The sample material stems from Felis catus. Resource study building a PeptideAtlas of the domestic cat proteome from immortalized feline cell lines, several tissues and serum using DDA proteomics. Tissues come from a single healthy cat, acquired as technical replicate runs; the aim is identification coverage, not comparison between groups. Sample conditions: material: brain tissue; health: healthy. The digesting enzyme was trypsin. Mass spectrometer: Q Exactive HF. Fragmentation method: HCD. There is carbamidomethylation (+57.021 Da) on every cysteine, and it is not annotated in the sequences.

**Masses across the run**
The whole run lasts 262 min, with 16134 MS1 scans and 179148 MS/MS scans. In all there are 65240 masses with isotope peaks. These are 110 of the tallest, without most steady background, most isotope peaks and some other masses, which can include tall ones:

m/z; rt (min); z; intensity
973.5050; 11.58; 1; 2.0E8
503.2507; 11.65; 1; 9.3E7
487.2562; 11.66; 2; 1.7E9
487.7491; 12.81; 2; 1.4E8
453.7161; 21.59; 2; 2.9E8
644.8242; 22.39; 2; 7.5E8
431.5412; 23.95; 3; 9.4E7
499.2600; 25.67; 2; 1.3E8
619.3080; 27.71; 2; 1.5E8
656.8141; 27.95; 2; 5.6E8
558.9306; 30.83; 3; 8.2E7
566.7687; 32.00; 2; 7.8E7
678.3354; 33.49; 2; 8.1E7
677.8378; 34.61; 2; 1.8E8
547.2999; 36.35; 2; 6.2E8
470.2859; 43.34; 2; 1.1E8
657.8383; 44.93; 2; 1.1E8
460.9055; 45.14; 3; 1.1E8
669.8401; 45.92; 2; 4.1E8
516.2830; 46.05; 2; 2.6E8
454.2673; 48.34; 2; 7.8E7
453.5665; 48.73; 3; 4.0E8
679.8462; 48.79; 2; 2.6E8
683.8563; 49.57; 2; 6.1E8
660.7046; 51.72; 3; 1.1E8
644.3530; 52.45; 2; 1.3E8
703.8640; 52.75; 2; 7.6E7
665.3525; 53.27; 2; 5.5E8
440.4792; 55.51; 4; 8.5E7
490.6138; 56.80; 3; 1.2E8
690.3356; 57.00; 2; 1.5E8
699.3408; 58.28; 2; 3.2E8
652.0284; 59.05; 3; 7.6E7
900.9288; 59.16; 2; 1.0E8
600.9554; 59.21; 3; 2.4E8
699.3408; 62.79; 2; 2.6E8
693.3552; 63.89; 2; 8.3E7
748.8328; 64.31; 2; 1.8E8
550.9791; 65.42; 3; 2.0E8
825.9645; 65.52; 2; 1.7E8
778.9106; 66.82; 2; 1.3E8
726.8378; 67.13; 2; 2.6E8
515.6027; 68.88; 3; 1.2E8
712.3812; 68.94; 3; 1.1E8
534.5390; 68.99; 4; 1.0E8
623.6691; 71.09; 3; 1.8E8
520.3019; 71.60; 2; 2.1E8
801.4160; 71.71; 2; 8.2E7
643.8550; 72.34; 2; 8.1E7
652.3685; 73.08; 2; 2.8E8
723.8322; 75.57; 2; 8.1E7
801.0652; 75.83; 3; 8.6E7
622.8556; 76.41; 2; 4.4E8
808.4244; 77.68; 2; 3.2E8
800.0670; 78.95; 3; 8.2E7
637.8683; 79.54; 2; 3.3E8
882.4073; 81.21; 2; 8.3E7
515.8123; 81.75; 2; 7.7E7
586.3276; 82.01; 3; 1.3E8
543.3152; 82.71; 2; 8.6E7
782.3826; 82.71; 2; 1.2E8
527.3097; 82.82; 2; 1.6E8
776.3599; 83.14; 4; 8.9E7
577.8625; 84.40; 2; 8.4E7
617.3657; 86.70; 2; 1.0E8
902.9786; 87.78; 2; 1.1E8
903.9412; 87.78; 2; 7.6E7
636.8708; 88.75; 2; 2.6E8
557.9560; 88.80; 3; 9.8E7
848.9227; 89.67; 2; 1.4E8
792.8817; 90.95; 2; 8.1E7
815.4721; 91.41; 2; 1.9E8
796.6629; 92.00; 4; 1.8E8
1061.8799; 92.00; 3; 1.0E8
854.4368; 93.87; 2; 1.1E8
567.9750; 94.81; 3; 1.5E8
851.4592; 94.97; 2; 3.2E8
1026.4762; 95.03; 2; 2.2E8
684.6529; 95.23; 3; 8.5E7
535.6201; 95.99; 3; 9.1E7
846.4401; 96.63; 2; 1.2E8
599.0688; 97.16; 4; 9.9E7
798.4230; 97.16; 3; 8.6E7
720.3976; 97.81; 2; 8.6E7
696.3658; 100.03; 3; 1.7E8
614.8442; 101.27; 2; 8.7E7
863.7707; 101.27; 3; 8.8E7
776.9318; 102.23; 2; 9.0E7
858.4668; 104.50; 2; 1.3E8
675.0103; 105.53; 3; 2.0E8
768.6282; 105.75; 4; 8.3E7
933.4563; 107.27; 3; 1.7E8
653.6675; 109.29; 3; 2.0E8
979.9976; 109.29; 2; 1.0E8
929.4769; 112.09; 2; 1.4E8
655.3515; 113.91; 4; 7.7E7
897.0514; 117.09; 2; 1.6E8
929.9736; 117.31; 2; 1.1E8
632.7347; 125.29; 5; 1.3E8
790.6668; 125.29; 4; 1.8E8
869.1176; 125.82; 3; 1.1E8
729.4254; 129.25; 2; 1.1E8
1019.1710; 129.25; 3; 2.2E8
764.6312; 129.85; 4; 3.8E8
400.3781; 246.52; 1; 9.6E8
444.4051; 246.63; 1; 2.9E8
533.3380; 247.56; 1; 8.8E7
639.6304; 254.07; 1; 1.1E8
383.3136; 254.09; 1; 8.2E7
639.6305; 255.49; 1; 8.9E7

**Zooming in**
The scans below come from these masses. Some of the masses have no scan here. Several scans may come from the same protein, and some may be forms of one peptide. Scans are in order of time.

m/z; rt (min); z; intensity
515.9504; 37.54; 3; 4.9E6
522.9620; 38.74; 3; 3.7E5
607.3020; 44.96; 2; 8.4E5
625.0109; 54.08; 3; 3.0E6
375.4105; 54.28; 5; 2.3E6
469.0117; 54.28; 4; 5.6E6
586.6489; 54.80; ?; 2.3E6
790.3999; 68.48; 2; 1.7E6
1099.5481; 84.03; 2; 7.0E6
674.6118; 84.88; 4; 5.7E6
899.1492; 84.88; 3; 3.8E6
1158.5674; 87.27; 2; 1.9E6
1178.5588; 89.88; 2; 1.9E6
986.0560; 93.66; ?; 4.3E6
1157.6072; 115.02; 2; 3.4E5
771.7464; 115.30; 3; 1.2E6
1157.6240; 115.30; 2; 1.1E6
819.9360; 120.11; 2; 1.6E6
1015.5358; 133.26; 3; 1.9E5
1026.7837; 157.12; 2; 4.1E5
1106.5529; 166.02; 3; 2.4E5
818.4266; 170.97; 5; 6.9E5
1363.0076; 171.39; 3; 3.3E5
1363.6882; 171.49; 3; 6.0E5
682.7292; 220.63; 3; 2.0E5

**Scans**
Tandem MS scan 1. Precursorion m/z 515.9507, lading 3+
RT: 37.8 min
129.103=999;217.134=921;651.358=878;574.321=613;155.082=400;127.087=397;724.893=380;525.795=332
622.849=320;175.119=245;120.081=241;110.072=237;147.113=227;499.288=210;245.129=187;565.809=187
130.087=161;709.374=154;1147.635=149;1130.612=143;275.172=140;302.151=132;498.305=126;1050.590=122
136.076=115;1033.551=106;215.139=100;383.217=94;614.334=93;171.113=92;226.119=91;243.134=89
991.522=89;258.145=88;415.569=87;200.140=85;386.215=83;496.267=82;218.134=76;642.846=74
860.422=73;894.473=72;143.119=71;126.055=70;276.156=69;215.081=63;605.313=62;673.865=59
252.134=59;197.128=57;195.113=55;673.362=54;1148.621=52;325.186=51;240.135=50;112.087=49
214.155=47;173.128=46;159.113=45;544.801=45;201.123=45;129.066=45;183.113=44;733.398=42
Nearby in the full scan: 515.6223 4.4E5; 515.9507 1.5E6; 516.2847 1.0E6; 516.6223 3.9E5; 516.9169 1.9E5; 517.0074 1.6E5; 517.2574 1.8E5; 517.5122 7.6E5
Peptide: KEQTRRPGPPSHR - 90%
Assigned peaks:
m/z 110.07: imm. H
m/z 112.09: imm. R-17
m/z 175.12: y1
m/z 240.14: b2-18
m/z 252.13: internal PGP
m/z 258.15: b2
m/z 386.22: internal QTR
m/z 496.27: y4
m/z 525.80: b9^2
m/z 565.81: b10-17^2
m/z 574.32: b10^2
m/z 709.37: y12^2
m/z 1033.55: b9-17
m/z 1050.59: b9
m/z 1130.61: b10-17
m/z 1147.64: b10

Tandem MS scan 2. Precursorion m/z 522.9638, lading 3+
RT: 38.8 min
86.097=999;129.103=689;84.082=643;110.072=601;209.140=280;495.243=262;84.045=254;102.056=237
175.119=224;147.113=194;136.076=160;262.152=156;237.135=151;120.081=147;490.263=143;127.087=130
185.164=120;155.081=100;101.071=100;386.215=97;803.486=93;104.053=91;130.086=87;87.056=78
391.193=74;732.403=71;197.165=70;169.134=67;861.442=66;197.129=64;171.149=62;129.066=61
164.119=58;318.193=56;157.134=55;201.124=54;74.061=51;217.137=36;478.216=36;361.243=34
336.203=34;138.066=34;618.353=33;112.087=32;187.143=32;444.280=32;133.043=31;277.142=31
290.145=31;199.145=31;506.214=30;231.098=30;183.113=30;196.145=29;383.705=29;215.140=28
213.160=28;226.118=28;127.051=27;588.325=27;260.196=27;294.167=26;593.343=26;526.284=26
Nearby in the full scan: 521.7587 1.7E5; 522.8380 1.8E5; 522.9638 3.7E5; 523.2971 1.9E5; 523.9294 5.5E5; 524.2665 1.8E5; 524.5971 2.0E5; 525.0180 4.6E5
Peptide: HVVLGSIENKVESR - 99%
Assigned peaks:
m/z 84.05: imm. E-18
m/z 84.08: imm. K-17
m/z 86.10: imm. L/I
m/z 87.06: imm. N
m/z 102.06: imm. E
m/z 110.07: imm. H
m/z 112.09: imm. R-17
m/z 175.12: y1
m/z 209.14: a2
m/z 237.14: b2
m/z 262.15: y2
m/z 318.19: b3-18
m/z 336.20: b3
m/z 391.19: y3
m/z 490.26: y4
m/z 593.34: b6
m/z 618.35: y5
m/z 732.40: y6
m/z 861.44: y7

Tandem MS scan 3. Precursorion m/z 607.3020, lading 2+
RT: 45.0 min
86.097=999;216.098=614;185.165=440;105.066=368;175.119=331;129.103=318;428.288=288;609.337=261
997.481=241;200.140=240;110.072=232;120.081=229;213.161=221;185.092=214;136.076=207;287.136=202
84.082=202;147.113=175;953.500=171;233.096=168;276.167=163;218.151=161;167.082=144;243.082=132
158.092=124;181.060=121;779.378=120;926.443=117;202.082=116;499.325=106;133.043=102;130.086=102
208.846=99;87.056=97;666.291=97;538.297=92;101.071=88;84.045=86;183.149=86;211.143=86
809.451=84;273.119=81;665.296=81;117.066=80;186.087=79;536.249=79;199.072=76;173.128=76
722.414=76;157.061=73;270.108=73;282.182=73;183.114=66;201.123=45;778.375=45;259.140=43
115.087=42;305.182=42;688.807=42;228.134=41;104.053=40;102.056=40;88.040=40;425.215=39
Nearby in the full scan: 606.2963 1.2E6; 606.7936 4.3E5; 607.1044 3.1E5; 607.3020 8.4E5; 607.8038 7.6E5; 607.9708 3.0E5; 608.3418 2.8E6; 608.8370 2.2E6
Peptide: EMGSSIALYSR - 99%
Assigned peaks:
m/z 84.05: imm. E-18
m/z 86.10: imm. L/I
m/z 102.06: a1
m/z 104.05: imm. M
m/z 136.08: imm. Y
m/z 158.09: y1-17
m/z 175.12: y1
m/z 233.10: a2
m/z 243.08: b2-18
m/z 425.22: y3
m/z 538.30: y4
m/z 609.34: y5
m/z 722.41: y6
m/z 809.45: y7
m/z 953.50: y9

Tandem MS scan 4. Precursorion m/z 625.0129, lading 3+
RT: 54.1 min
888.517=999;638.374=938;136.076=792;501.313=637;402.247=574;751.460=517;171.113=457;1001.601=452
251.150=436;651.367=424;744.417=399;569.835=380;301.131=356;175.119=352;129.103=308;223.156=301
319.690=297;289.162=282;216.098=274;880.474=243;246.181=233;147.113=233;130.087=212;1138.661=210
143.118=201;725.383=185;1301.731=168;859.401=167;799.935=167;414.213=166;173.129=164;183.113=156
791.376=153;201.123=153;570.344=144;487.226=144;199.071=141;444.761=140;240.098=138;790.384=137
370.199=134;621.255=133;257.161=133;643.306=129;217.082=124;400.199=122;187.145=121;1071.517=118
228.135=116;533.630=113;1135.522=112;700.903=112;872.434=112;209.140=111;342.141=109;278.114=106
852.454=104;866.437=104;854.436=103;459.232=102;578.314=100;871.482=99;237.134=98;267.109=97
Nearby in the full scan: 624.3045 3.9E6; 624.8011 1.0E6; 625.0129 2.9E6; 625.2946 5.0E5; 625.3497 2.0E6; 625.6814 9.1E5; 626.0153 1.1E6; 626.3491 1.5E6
Peptide: LGSQSVYHLHIHVLGGR - 99%
Assigned peaks:
m/z 136.08: imm. Y
m/z 143.12: a2
m/z 171.11: b2
m/z 175.12: y1
m/z 209.14: internal HV-28
m/z 216.10: internal SQ
m/z 223.16: internal HL-28
m/z 228.14: internal LGG
m/z 237.13: internal HV
m/z 251.15: internal HL
m/z 289.16: y3
m/z 301.13: internal YH
m/z 319.69: y6^2
m/z 400.20: internal VYH
m/z 402.25: y4
m/z 414.21: internal YHL
m/z 444.76: y8^2
m/z 501.31: y5
m/z 569.84: y10^2
m/z 638.37: y6
m/z 651.37: y11^2
m/z 700.90: y12^2
m/z 744.42: y13^2
m/z 751.46: y7
m/z 799.94: y14-17^2
m/z 872.43: b8
m/z 880.47: y16^2
m/z 888.52: y8
m/z 1001.60: y9
m/z 1138.66: y10
m/z 1301.73: y11

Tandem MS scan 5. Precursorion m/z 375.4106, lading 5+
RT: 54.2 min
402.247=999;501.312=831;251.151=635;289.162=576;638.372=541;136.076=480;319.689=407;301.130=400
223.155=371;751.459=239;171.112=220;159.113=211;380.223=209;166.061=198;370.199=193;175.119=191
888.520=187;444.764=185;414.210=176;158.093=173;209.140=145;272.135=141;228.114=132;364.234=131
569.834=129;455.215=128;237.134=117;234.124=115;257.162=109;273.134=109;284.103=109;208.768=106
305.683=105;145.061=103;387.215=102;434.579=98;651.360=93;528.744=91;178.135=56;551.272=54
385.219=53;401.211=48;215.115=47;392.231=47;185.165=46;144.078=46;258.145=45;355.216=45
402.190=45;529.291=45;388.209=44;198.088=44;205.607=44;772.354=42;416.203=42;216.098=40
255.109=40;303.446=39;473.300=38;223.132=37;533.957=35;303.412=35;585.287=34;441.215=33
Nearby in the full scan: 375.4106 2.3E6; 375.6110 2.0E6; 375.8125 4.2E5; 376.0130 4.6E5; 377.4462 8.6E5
The same neutral mass as scan 4, at another charge and at about the same time. Recurring here: that scan's y5, y6, y6^2, y7, y8, y8^2, y10^2 and y11^2.
Peptide: LGSQSVYHLHIHVLGGR - 99%
Assigned peaks:
m/z 136.08: imm. Y
m/z 145.06: internal GS
m/z 158.09: y1-17
m/z 171.11: b2
m/z 175.12: y1
m/z 198.09: internal SQ-18
m/z 209.14: internal HV-28
m/z 215.12: y2-17
m/z 216.10: internal SQ
m/z 223.16: internal HL-28
m/z 237.13: internal HV
m/z 251.15: internal HL
m/z 258.15: b3
m/z 272.14: y3-17
m/z 273.13: internal YH-28
m/z 289.16: y3
m/z 301.13: internal YH
m/z 319.69: y6^2
m/z 364.23: internal LHI
m/z 380.22: y10^3
m/z 385.22: y4-17
m/z 388.21: internal HLH
m/z 402.25: y4
m/z 414.21: internal YHL
m/z 434.58: y11^3
m/z 444.76: y8^2
m/z 501.31: y5
m/z 551.27: internal YHLH
m/z 569.83: y10^2
m/z 638.37: y6
m/z 651.36: y11^2
m/z 751.46: y7
m/z 888.52: y8

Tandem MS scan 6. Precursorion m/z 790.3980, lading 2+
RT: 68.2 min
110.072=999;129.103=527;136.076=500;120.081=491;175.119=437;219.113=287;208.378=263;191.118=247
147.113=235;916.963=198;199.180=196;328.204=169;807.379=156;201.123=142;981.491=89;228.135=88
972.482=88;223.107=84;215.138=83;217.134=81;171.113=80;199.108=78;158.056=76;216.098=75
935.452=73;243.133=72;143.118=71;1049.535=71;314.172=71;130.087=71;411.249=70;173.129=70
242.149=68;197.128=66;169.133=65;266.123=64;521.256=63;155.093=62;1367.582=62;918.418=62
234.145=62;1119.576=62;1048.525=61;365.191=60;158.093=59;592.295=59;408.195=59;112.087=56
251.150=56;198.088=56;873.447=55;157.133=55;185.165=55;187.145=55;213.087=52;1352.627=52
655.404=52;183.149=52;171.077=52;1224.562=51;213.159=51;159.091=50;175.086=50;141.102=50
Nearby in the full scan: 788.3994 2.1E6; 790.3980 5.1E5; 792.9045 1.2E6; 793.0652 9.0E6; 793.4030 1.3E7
Peptide: AFLEALQSQAEASSK - 99%
Assigned peaks:
m/z 120.08: imm. F
m/z 129.10: y1-18
m/z 130.09: y1-17
m/z 147.11: y1
m/z 191.12: a2
m/z 219.11: b2
m/z 234.15: y2
m/z 314.17: internal LEA
m/z 521.26: y5
m/z 592.30: y6
m/z 807.38: y8
m/z 918.42: y9-17
m/z 935.45: y9
m/z 1048.53: y10
m/z 1049.54: y10 13C
m/z 1119.58: y11

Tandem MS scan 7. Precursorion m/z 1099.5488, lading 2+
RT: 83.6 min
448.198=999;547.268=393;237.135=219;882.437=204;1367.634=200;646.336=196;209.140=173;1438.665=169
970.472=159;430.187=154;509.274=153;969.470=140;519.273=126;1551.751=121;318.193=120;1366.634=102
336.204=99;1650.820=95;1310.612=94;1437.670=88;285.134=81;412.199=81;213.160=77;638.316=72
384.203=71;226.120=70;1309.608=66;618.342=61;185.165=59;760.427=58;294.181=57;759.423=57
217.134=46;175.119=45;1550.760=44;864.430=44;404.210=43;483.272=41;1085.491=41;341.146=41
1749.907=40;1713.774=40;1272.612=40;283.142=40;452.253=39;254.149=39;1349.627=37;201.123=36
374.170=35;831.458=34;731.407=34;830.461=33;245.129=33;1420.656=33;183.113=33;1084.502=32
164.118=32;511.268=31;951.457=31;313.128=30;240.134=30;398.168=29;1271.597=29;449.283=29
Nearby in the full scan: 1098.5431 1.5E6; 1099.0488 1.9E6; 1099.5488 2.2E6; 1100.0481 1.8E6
Peptide: YFHVVIAGPQGFPFEGGTFK - 99%
Assigned peaks:
m/z 185.17: internal VI-28
m/z 209.14: internal HV-28
m/z 213.16: internal VI
m/z 217.13: internal FP-28
m/z 226.12: internal PQ
m/z 237.14: internal HV
m/z 245.13: internal FP
m/z 283.14: a2
m/z 285.13: internal FH
m/z 294.18: y2
m/z 336.20: internal HVV
m/z 374.17: internal PFE
m/z 384.20: internal FHV
m/z 430.19: b3-18
m/z 448.20: b3
m/z 452.25: y4
m/z 483.27: internal FHVV
m/z 509.27: y5
m/z 519.27: a4
m/z 547.27: b4
m/z 618.34: a5
m/z 638.32: y6
m/z 646.34: b5
m/z 759.42: b6
m/z 830.46: b7
m/z 831.46: b7 13C
m/z 864.43: y8-18
m/z 882.44: y8

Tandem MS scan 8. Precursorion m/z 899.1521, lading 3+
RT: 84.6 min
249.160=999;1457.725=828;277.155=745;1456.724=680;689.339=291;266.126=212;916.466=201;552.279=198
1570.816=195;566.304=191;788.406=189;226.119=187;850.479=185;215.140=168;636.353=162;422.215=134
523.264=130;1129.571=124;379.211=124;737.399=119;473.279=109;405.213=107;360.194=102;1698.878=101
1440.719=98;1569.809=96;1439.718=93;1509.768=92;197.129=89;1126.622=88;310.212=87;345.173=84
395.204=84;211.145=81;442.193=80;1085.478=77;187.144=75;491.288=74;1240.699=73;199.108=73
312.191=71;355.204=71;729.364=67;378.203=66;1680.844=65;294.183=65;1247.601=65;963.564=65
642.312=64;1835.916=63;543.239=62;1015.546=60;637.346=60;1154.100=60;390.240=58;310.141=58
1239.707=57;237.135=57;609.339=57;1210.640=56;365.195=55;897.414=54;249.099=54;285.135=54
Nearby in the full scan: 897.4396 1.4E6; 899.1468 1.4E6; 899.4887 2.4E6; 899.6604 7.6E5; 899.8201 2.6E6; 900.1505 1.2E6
Peptide: IYITLTGVHQIPTENVQVHFTER - 99%
Assigned peaks:
m/z 187.14: internal IT-28
m/z 197.13: internal IT-18
m/z 199.11: internal PT
m/z 211.15: internal IP
m/z 215.14: internal IT
m/z 237.14: internal VH
m/z 249.16: a2
m/z 266.13: internal HQ
m/z 277.16: b2
m/z 285.14: internal HF
m/z 294.18: internal IPT-18
m/z 312.19: internal IPT
m/z 345.17: y5^2
m/z 360.19: internal YIT-18
m/z 365.20: internal VHQ
m/z 378.20: internal YIT
m/z 379.21: internal HQI
m/z 390.24: b3
m/z 395.20: internal TGVH
m/z 405.21: y3
m/z 422.22: internal GVHQ
m/z 442.19: internal PTEN
m/z 473.28: b4-18
m/z 491.29: b4
m/z 552.28: y4
m/z 689.34: y5
m/z 788.41: y6
m/z 916.47: y7
m/z 1126.62: b10
m/z 1129.57: y9
m/z 1239.71: b11
m/z 1456.72: y12
m/z 1457.73: y12 13C
m/z 1569.81: y13
m/z 1680.84: y14-17

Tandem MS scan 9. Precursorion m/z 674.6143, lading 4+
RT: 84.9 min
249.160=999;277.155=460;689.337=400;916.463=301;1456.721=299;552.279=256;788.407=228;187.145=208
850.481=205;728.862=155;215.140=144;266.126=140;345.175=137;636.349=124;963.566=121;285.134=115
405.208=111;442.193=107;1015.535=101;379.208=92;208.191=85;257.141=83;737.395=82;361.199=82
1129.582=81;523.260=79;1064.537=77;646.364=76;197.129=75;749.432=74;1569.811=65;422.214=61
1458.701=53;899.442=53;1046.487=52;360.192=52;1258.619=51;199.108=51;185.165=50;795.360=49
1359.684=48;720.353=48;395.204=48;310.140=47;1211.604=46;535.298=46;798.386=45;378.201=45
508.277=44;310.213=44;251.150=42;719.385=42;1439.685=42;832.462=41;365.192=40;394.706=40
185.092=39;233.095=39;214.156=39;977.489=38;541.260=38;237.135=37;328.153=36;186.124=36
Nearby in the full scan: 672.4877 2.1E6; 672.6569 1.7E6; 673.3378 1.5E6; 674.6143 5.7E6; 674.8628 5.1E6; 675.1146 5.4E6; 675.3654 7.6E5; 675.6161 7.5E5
Same neutral mass as scan 8, at another charge and at about the same time. Shared peaks include scan 8's y4, y5, y5^2, y6, y7, y9, y12 and y13.
Peptide: IYITLTGVHQIPTENVQVHFTER - 98%
Assigned peaks:
m/z 187.15: internal IT-28
m/z 197.13: internal IT-18
m/z 199.11: internal PT
m/z 215.14: internal IT
m/z 237.14: internal VH
m/z 249.16: a2
m/z 257.14: internal HF-28
m/z 266.13: internal HQ
m/z 277.16: b2
m/z 285.13: internal HF
m/z 310.14: internal PTE-18
m/z 328.15: internal PTE
m/z 345.18: y5^2
m/z 360.19: internal YIT-18
m/z 365.19: internal VHQ
m/z 378.20: internal YIT
m/z 379.21: internal HQI
m/z 394.71: y6^2
m/z 395.20: internal TGVH
m/z 405.21: y3
m/z 422.21: internal GVHQ
m/z 442.19: internal PTEN
m/z 508.28: y8^2
m/z 541.26: internal PTENV
m/z 552.28: y4
m/z 689.34: y5
m/z 720.35: y12-17^2
m/z 728.86: y12^2
m/z 788.41: y6
m/z 899.44: y7-17
m/z 916.46: y7
m/z 1015.54: y8
m/z 1129.58: y9
m/z 1258.62: y10
m/z 1439.69: y12-17
m/z 1456.72: y12
m/z 1569.81: y13

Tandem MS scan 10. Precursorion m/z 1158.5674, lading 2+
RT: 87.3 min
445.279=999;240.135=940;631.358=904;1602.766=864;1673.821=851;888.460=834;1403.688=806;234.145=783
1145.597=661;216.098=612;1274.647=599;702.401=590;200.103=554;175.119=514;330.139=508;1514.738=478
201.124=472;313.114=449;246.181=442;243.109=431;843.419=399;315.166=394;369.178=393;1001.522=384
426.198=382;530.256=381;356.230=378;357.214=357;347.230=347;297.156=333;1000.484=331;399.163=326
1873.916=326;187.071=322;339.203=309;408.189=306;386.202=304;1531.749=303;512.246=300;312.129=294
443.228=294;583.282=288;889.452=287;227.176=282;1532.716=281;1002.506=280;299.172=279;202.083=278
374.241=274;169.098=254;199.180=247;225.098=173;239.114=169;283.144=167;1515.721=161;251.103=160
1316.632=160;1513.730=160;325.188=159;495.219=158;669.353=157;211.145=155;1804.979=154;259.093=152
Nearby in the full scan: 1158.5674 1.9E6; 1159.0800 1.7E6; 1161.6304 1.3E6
Peptide: LSQNSLAAQEEGSLGEAWAQVK - 95% / LSNQSLAAQEEGSLGEAWAQVK - 5%
These differ by one swap of neighbours.
Assigned peaks for the first candidate:
m/z 187.07: internal EG
m/z 200.10: internal AQ
m/z 201.12: b2
m/z 202.08: internal NS
m/z 216.10: internal SQ
m/z 243.11: internal QN
m/z 246.18: y2
m/z 259.09: internal EE
m/z 297.16: internal NSL-18
m/z 299.17: internal AQV
m/z 312.13: internal SQN-18
m/z 315.17: internal NSL
m/z 330.14: internal SQN
m/z 356.23: y3-18
m/z 357.21: y3-17
m/z 374.24: y3
m/z 386.20: internal NSLA
m/z 426.20: b4-17
m/z 443.23: b4
m/z 445.28: y4
m/z 512.25: b5-18
m/z 530.26: b5
m/z 631.36: y5
m/z 702.40: y6
m/z 888.46: y8
m/z 1145.60: y11
m/z 1274.65: y12
m/z 1403.69: y13
m/z 1513.73: y14-18
m/z 1514.74: y14-17
m/z 1531.75: y14
m/z 1602.77: y15
m/z 1673.82: y16
m/z 1873.92: y18

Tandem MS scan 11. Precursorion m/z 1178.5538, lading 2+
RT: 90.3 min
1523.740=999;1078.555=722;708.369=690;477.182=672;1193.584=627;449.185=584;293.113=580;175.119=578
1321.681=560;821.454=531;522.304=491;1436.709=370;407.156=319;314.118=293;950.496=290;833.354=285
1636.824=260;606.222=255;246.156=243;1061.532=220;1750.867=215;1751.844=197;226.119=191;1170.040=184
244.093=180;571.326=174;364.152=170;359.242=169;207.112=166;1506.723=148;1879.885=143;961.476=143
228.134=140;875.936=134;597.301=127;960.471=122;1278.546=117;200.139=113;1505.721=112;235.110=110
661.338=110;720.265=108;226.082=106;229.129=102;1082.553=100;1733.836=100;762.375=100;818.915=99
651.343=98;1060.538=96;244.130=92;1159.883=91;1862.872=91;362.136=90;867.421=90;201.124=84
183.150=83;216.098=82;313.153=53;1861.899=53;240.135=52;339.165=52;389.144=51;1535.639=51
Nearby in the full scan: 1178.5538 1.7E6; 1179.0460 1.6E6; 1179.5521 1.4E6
Peptide: [Gln->pyro-Glu]-QMAYENLSDKDQELGEYLAR - 99%
Assigned peaks:
m/z 175.12: y1
m/z 200.14: internal NL-28
m/z 201.12: internal LS
m/z 207.11: internal AY-28
m/z 216.10: internal EN-28
m/z 226.08: internal EN-18
m/z 228.13: internal NL
m/z 229.13: y2-17
m/z 235.11: internal AY
m/z 244.09: internal EN
m/z 244.13: internal DK
m/z 246.16: y2
m/z 293.11: internal YE
m/z 314.12: b3
m/z 359.24: y3
m/z 364.15: internal AYE
m/z 407.16: internal YEN
m/z 449.19: a4
m/z 477.18: b4
m/z 522.30: y4
m/z 597.30: y10^2
m/z 606.22: b5
m/z 651.34: y5
m/z 661.34: y11^2
m/z 708.37: y6
m/z 720.27: b6
m/z 762.38: y13^2
m/z 818.92: y14^2
m/z 821.45: y7
m/z 833.35: b7
m/z 867.42: y15-17^2
m/z 875.94: y15^2
m/z 950.50: y8
m/z 1060.54: y9-18
m/z 1061.53: y9-17
m/z 1078.56: y9
m/z 1170.04: precursor-17^2
m/z 1193.58: y10
m/z 1278.55: b11
m/z 1321.68: y11
m/z 1436.71: y12
m/z 1505.72: y13-18
m/z 1506.72: y13-17
m/z 1523.74: y13
m/z 1535.64: b13
m/z 1636.82: y14
m/z 1733.84: y15-17
m/z 1750.87: y15
m/z 1861.90: y16-18
m/z 1862.87: y16-17

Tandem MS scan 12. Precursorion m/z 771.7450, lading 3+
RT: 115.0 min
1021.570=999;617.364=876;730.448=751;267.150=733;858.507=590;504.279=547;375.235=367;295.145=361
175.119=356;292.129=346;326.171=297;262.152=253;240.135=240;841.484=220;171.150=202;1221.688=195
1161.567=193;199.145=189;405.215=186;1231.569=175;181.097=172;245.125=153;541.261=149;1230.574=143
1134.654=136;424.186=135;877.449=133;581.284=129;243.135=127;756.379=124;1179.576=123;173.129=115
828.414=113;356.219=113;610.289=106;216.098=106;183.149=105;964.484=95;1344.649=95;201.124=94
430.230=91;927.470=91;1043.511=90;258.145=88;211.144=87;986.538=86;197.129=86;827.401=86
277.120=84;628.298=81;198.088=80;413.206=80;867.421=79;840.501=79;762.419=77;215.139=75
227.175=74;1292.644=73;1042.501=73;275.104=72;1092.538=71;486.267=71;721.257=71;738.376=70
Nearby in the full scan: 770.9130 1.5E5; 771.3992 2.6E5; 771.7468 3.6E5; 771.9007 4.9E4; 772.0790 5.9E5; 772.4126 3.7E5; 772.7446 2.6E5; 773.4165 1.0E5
Peptide: FFEKPLDSQSIYQLIEISR - 99%
Assigned peaks:
m/z 173.13: internal SI-28
m/z 175.12: y1
m/z 183.15: internal PL-28
m/z 198.09: internal SQ-18
m/z 201.12: internal SI
m/z 211.14: internal PL
m/z 215.14: internal IE-28
m/z 216.10: internal SQ
m/z 227.18: internal LI
m/z 240.14: internal EK-18
m/z 243.14: internal IE
m/z 245.13: y2-17
m/z 258.15: internal EK
m/z 262.15: y2
m/z 267.15: a2
m/z 277.12: internal FE
m/z 292.13: internal YQ
m/z 295.15: b2
m/z 326.17: internal PLD
m/z 356.22: internal LIE
m/z 375.24: y3
m/z 405.22: internal FEK
m/z 413.21: internal PLDS
m/z 424.19: b3
m/z 486.27: y4-18
m/z 504.28: y4
m/z 541.26: internal PLDSQ
m/z 581.28: b10-18^2
m/z 617.36: y5
m/z 628.30: internal PLDSQS
m/z 730.45: y6
m/z 762.42: b6
m/z 840.50: y7-18
m/z 841.48: y7-17
m/z 858.51: y7
m/z 877.45: b7
m/z 964.48: b8
m/z 1021.57: y8
m/z 1092.54: b9
m/z 1134.65: y9
m/z 1161.57: b10-18
m/z 1179.58: b10
m/z 1221.69: y10
m/z 1292.64: b11

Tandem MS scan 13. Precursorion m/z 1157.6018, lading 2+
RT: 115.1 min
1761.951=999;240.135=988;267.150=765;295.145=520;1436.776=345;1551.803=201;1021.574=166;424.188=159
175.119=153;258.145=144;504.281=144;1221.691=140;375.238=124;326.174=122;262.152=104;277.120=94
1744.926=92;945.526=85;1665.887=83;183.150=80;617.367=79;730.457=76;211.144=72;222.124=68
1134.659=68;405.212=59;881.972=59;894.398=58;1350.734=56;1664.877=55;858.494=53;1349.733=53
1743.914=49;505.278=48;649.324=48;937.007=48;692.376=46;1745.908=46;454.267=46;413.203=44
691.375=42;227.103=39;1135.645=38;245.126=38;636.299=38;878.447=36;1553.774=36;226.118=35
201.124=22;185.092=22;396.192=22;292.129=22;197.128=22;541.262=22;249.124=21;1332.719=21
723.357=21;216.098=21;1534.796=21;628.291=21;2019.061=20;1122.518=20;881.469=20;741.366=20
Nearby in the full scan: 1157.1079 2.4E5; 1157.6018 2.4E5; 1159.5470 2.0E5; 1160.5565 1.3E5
Peptide: FFEKPLDSQSIYQLIEISR at M+1 - 99%
Assigned peaks:
m/z 175.12: y1
m/z 183.15: internal PL-28
m/z 201.12: internal SI
m/z 211.14: internal PL
m/z 216.10: internal SQ
m/z 240.14: internal EK-18
m/z 245.13: y2-17
m/z 249.12: internal FE-28
m/z 258.15: internal EK
m/z 262.15: y2
m/z 267.15: a2
m/z 277.12: internal FE
m/z 292.13: internal YQ
m/z 295.15: b2
m/z 326.17: internal PLD
m/z 375.24: y3
m/z 396.19: a3
m/z 405.21: internal FEK
m/z 413.20: internal PLDS
m/z 424.19: b3
m/z 454.27: internal KPLD
m/z 504.28: y4
m/z 541.26: internal PLDSQ
m/z 617.37: y5
m/z 649.32: b5
m/z 730.46: y6
m/z 858.49: y7
m/z 881.47: y15^2
m/z 881.97: y15^2 13C
m/z 937.01: y16-17^2
m/z 945.53: y16^2
m/z 1021.57: y8
m/z 1134.66: y9
m/z 1221.69: y10
m/z 1332.72: y11-17
m/z 1349.73: y11
m/z 1350.73: y11 13C
m/z 1436.78: y12
m/z 1534.80: y13-17
m/z 1551.80: y13
m/z 1664.88: y14
m/z 1665.89: y14 13C
m/z 1743.91: y15-18
m/z 1744.93: y15-17
m/z 1761.95: y15
m/z 2019.06: y17

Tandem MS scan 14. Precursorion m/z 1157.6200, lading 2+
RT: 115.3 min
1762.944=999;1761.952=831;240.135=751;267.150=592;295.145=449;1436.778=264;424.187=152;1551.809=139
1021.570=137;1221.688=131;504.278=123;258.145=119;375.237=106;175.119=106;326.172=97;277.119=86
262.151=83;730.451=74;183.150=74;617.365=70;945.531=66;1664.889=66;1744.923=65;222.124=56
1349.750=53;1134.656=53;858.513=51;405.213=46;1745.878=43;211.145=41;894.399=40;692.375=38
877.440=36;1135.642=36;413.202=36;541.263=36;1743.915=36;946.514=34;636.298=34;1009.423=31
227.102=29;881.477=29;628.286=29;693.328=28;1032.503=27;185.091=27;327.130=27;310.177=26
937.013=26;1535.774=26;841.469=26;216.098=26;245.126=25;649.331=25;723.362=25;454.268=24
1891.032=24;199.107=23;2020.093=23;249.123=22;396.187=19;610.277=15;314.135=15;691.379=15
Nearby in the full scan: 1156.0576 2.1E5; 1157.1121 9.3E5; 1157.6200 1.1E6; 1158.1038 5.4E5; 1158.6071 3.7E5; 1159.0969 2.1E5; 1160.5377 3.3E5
Peptide: FFEKPLDSQSIYQLIEISR at M+1 - 99%
Assigned peaks:
m/z 175.12: y1
m/z 183.15: internal PL-28
m/z 211.15: internal PL
m/z 216.10: internal SQ
m/z 240.14: internal EK-18
m/z 245.13: y2-17
m/z 249.12: internal FE-28
m/z 258.15: internal EK
m/z 262.15: y2
m/z 267.15: a2
m/z 277.12: internal FE
m/z 295.15: b2
m/z 326.17: internal PLD
m/z 375.24: y3
m/z 405.21: internal FEK
m/z 413.20: internal PLDS
m/z 424.19: b3
m/z 454.27: internal KPLD
m/z 504.28: y4
m/z 541.26: internal PLDSQ
m/z 617.37: y5
m/z 649.33: b5
m/z 730.45: y6
m/z 858.51: y7
m/z 877.44: b7
m/z 881.48: y15^2
m/z 937.01: y16-17^2
m/z 945.53: y16^2
m/z 1021.57: y8
m/z 1134.66: y9
m/z 1221.69: y10
m/z 1349.75: y11
m/z 1436.78: y12
m/z 1551.81: y13
m/z 1664.89: y14
m/z 1743.92: y15-18
m/z 1744.92: y15-17
m/z 1761.95: y15
m/z 1762.94: y15 13C

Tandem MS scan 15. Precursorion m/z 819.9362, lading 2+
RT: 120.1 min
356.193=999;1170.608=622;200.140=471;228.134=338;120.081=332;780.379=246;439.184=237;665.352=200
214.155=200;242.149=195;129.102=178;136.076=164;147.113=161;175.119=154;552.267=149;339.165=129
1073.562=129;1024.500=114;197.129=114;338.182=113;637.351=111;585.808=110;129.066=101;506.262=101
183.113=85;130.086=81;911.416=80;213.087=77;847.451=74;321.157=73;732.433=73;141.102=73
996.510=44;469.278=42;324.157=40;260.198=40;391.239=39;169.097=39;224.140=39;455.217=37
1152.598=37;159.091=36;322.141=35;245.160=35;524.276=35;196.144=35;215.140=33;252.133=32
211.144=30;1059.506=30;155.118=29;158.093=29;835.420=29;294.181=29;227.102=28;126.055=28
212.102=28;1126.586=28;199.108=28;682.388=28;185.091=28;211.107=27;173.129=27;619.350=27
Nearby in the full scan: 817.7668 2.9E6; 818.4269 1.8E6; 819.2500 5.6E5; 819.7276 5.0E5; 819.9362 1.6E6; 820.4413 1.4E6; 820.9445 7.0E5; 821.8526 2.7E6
Peptide: NLQIPPEDLIDMLK - 99%
Assigned peaks:
m/z 129.10: y1-18
m/z 130.09: y1-17
m/z 147.11: y1
m/z 199.11: internal PE-28
m/z 200.14: a2
m/z 211.11: b2-17
m/z 211.14: internal IP
m/z 214.16: internal LQ-28
m/z 227.10: internal PE
m/z 228.13: b2
m/z 242.15: internal LQ
m/z 260.20: y2
m/z 324.16: internal PPE
m/z 338.18: b3-18
m/z 339.17: b3-17
m/z 356.19: b3
m/z 391.24: y3
m/z 439.18: internal PPED
m/z 455.22: internal PEDL
m/z 469.28: b4
m/z 506.26: y4
m/z 552.27: internal PPEDL
m/z 585.81: y10^2
m/z 619.35: y5
m/z 665.35: internal PPEDLI
m/z 732.43: y6
m/z 1073.56: y9
m/z 1152.60: y10-18
m/z 1170.61: y10

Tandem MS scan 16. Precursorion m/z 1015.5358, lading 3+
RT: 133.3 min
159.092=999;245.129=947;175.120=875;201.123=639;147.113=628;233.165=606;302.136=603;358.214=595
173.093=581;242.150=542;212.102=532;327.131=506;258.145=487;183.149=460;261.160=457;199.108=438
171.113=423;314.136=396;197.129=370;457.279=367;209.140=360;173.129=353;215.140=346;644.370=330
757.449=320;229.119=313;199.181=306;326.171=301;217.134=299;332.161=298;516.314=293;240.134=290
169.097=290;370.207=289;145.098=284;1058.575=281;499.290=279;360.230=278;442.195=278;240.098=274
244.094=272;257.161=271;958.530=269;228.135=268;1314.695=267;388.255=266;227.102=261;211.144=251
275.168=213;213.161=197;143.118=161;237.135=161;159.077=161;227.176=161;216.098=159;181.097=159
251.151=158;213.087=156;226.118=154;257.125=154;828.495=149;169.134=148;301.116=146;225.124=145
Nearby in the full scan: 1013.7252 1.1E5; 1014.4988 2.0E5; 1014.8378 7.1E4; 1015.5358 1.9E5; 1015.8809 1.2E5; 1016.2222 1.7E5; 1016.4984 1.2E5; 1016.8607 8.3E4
Peptide: TAELSPFIVFIAPTDQGAQTEALQQLQK - 90%
Assigned peaks:
m/z 145.10: a2
m/z 147.11: y1
m/z 173.09: b2
m/z 257.13: internal QGA
m/z 257.16: y2-18
m/z 258.15: y2-17
m/z 275.17: y2
m/z 301.12: internal DQG
m/z 302.14: b3
m/z 314.14: internal PTD
m/z 332.16: internal SPF
m/z 358.21: internal PFI
m/z 360.23: internal FIV
m/z 370.21: internal LQQ
m/z 388.26: y3
m/z 442.20: internal PTDQ
m/z 457.28: internal PFIV
m/z 499.29: y4-17
m/z 516.31: y4
m/z 644.37: y5
m/z 757.45: y6
m/z 828.50: y7
m/z 958.53: b9
m/z 1058.58: y9
m/z 1314.70: y12

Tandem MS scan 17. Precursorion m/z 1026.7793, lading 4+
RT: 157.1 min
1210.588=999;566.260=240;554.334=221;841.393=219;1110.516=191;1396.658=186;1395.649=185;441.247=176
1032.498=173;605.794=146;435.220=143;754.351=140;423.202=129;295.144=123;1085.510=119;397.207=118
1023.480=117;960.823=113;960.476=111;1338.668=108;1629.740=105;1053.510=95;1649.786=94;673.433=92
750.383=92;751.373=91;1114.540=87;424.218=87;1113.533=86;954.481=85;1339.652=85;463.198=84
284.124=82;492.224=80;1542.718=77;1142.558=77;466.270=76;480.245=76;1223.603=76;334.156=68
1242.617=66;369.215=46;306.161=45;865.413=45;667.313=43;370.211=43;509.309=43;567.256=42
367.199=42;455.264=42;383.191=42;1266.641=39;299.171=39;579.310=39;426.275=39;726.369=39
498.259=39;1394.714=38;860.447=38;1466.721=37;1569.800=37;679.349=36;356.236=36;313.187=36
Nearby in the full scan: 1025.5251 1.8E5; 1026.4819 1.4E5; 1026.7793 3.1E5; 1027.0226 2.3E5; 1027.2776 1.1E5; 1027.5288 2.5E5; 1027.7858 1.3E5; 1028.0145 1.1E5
Peptide: AVAQALPEGLTVEDILSLLGM[Oxidation]ENAANQKPPYVSSQYNR at M+1 - 65% / AVAQALPEGLTVEDILSLLGM[Oxidation]EN[Deamidated]AANQKPPYVSSQYNR - 10% / AVAQALPEGLTVEDILSLLGM[Oxidation]ENAAN[Deamidated]QKPPYVSSQYNR - 10%
Assigned peaks for the first candidate:
m/z 284.12: internal PEG
m/z 299.17: internal VAQ
m/z 313.19: internal QAL
m/z 334.16: y5^2
m/z 370.21: b4
m/z 397.21: internal LPEG
m/z 424.22: b5-17
m/z 441.25: b5
m/z 498.26: internal PEGLT
m/z 554.33: b6
m/z 605.79: y10^2
m/z 667.31: y5
m/z 754.35: y6
m/z 1053.51: y19-64^2
m/z 1085.51: y19^2
m/z 1113.53: y9
m/z 1114.54: y9 13C
m/z 1210.59: y10
m/z 1338.67: y11
m/z 1394.71: b14
m/z 1466.72: y12

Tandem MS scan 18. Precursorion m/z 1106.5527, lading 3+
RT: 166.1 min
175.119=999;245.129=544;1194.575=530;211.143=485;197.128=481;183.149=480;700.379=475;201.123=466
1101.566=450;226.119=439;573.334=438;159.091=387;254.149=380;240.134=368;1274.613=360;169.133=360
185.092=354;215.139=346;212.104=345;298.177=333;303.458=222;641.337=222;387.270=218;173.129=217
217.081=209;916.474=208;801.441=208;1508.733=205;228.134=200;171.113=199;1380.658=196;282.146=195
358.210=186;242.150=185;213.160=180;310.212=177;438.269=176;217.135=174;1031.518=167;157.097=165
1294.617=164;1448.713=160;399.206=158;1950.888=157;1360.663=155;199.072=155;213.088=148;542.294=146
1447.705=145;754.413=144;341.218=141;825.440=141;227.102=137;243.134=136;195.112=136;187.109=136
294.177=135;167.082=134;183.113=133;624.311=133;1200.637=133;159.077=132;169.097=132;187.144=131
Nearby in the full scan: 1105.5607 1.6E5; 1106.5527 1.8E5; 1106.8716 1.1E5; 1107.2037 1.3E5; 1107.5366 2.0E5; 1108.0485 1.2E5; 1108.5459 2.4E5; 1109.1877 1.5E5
Peptide: SPLPFLPGTSPSADGPDSFSCVFEAILESHR - 90%
Assigned peaks:
m/z 157.10: a2
m/z 167.08: b2-18
m/z 175.12: y1
m/z 185.09: b2
m/z 298.18: b3
m/z 358.21: internal LPF
m/z 399.21: y3
m/z 542.29: b5
m/z 624.31: y5-17
m/z 641.34: y5
m/z 754.41: y6
m/z 1101.57: y9
m/z 1200.64: y10
m/z 1360.66: y11
m/z 1447.71: y12
m/z 1448.71: y12 13C
m/z 1950.89: y17

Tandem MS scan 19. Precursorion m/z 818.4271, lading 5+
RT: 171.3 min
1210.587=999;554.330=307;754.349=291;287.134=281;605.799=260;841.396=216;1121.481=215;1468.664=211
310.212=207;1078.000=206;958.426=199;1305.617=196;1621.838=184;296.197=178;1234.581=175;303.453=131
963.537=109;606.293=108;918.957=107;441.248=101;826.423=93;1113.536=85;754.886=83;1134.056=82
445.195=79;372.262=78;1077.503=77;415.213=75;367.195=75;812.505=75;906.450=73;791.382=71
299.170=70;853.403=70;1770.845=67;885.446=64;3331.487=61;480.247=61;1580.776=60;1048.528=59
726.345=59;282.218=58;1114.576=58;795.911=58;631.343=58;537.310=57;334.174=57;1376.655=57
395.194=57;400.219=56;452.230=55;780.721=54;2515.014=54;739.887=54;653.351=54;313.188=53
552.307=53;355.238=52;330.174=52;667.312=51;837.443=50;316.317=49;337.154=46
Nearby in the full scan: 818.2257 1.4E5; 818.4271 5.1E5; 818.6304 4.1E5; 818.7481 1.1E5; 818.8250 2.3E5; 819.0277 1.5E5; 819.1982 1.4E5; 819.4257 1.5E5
Peptide: AVAQALPEGLTVEDILSLLGMENAANQKPPYVSSQYNR at M+1 - 85%
Assigned peaks:
m/z 299.17: internal VAQ
m/z 313.19: internal QAL
m/z 441.25: b5
m/z 445.20: internal TVED
m/z 452.23: y3
m/z 537.31: b6-17
m/z 554.33: b6
m/z 605.80: y10^2
m/z 667.31: y5
m/z 754.35: y6
m/z 826.42: y14^2
m/z 837.44: b9
m/z 853.40: y7
m/z 918.96: y16^2
m/z 1077.50: y19^2
m/z 1078.00: y19^2 13C
m/z 1113.54: y9
m/z 1134.06: y20^2
m/z 1210.59: y10
m/z 1580.78: y13

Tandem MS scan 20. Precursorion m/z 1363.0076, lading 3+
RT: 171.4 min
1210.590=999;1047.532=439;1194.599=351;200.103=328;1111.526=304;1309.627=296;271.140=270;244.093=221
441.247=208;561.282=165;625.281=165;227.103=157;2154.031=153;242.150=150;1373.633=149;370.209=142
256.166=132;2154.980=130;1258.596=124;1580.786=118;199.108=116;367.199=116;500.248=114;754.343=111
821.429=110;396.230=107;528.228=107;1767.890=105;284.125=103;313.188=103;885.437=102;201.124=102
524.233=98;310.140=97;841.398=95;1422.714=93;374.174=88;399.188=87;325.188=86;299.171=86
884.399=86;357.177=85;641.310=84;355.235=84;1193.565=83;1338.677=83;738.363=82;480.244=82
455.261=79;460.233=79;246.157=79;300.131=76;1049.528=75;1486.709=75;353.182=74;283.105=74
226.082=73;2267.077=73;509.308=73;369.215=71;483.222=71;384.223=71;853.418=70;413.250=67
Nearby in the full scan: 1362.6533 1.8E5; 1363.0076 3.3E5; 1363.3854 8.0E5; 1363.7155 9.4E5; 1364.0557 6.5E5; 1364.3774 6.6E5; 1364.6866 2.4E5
Peptide: AVAQALPEGLTVEDILSLLGMENAANQKPPYVSSQYNR - 90%
Assigned peaks:
m/z 242.15: b3
m/z 271.14: internal AQA
m/z 284.13: internal PEG
m/z 299.17: internal VAQ
m/z 313.19: internal QAL
m/z 353.18: b4-17
m/z 370.21: b4
m/z 384.22: internal AQAL
m/z 413.25: a5
m/z 441.25: b5
m/z 754.34: y6
m/z 853.42: y7
m/z 1193.57: y10-17
m/z 1210.59: y10
m/z 1338.68: y11
m/z 1580.79: y13
m/z 2267.08: y20
Probably mixed in: SLGQNPTEAELQDMINEVDADGNGTIDFPEFLTMM[Oxidation]AR/3 at m/z 1362.63, with b2 201.12, y2 246.16, b5 500.25, y4 524.23, y5 625.28, y6 738.36, y7 885.44, y9 1111.53, y10 1258.60, y11 1373.63, y12 1486.71

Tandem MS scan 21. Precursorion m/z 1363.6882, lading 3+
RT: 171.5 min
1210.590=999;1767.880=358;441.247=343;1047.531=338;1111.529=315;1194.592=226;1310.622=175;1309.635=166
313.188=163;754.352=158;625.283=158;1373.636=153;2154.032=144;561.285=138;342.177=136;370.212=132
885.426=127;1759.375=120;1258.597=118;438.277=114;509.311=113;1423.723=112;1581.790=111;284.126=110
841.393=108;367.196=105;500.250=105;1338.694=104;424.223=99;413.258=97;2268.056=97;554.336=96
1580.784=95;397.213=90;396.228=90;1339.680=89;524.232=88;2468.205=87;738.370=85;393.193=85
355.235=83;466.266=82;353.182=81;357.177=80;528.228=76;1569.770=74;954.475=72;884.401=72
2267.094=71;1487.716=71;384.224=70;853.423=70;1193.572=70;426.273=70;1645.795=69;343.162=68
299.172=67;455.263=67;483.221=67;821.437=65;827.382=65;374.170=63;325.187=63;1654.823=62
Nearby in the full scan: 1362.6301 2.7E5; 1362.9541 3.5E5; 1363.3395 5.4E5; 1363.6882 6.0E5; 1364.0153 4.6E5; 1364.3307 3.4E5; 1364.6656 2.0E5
Peptide: AVAQALPEGLTVEDILSLLGMEN[Deamidated]AANQKPPYVSSQYNR at M+1 - 55% / AVAQALPEGLTVEDILSLLGMENAAN[Deamidated]QKPPYVSSQYNR at M+1 - 25% / AVAQALPEGLTVEDILSLLGMENAANQ[Deamidated]KPPYVSSQYNR at M+1 - 10%
Assigned peaks for the first candidate:
m/z 284.13: internal PEG
m/z 299.17: internal VAQ
m/z 313.19: internal QAL
m/z 353.18: b4-17
m/z 370.21: b4
m/z 384.22: internal AQAL
m/z 397.21: internal LPEG
m/z 424.22: b5-17
m/z 441.25: b5
m/z 554.34: b6
m/z 754.35: y6
m/z 853.42: y7
m/z 1193.57: y10-17
m/z 1210.59: y10
m/z 1338.69: y11
m/z 1339.68: y37^3
m/z 1569.77: y28^2
m/z 1580.78: y13
m/z 1581.79: y13 13C
m/z 1645.80: y30-18^2
m/z 1654.82: y30^2
m/z 1759.38: y32-17^2
m/z 1767.88: y32^2
m/z 2268.06: y20
m/z 2468.21: y22

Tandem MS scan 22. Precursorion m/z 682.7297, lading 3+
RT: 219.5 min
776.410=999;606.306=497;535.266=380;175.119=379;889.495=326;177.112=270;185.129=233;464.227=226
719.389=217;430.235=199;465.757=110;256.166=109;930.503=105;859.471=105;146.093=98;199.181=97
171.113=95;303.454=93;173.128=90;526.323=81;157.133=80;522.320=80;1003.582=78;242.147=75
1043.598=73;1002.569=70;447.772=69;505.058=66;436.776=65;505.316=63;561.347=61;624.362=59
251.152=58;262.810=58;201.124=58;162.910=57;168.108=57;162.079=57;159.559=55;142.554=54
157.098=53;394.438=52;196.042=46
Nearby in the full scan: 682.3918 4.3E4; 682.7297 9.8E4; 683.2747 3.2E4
Peptide: not identified

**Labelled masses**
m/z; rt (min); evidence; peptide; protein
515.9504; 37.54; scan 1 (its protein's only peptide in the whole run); KEQTRRPGPPSHR; UHRF1 (rests on one peptide)
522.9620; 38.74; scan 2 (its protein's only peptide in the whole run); HVVLGSIENKVESR; NAA10 (rests on one peptide)
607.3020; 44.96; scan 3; EMGSSIALYSR; TRAP1
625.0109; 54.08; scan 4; LGSQSVYHLHIHVLGGR; SPAG8
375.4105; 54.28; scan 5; LGSQSVYHLHIHVLGGR; SPAG8
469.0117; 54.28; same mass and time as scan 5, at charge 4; LGSQSVYHLHIHVLGGR; SPAG8
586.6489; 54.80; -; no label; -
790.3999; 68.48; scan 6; AFLEALQSQAEASSK; TRAP1
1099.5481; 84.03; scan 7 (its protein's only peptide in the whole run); YFHVVIAGPQGFPFEGGTFK; UBE2N (rests on one peptide)
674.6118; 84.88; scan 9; IYITLTGVHQIPTENVQVHFTER; CACYBP
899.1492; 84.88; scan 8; IYITLTGVHQIPTENVQVHFTER; CACYBP
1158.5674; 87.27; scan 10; LSQNSLAAQEEGSLGEAWAQVK; GAS7
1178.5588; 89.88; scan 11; [Gln->pyro-Glu]-QMAYENLSDKDQELGEYLAR; SCG2
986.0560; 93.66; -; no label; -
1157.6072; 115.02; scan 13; FFEKPLDSQSIYQLIEISR at M+1; SCG2
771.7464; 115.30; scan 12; FFEKPLDSQSIYQLIEISR; SCG2
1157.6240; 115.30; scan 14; FFEKPLDSQSIYQLIEISR at M+1; SCG2
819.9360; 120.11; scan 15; NLQIPPEDLIDMLK; SCG2
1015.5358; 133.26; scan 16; TAELSPFIVFIAPTDQGAQTEALQQLQK; MPP1
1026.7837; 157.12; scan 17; AVAQALPEGLTVEDILSLLGM[Oxidation]ENAANQKPPYVSSQYNR at M+1 (uncertain); SCG2, if the peptide is right
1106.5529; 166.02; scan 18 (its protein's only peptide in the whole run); SPLPFLPGTSPSADGPDSFSCVFEAILESHR; PSD (rests on one peptide)
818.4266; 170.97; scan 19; AVAQALPEGLTVEDILSLLGMENAANQKPPYVSSQYNR at M+1; SCG2
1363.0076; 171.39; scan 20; AVAQALPEGLTVEDILSLLGMENAANQKPPYVSSQYNR; SCG2
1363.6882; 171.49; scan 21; AVAQALPEGLTVEDILSLLGMEN[Deamidated]AANQKPPYVSSQYNR at M+1 (uncertain); SCG2
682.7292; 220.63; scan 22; no label; -

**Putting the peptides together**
- Scans 3 and 6: 2 peptides of Histidine kinase/HSP90-like ATPase domain-containing protein (TRAP1, A0ABI7WSF0). These scans cover residues 196-210 and 372-382 of its 718 residues.
- Scans 11, 12, 13, 14, 15, 19, 20 and 21: 4 peptides of Secretogranin-2 (SCG2, A0ABI7XXW6). These scans cover residues 401-433, 485-522 and 554-573 of its 680 residues. Scan 17 may belong here too.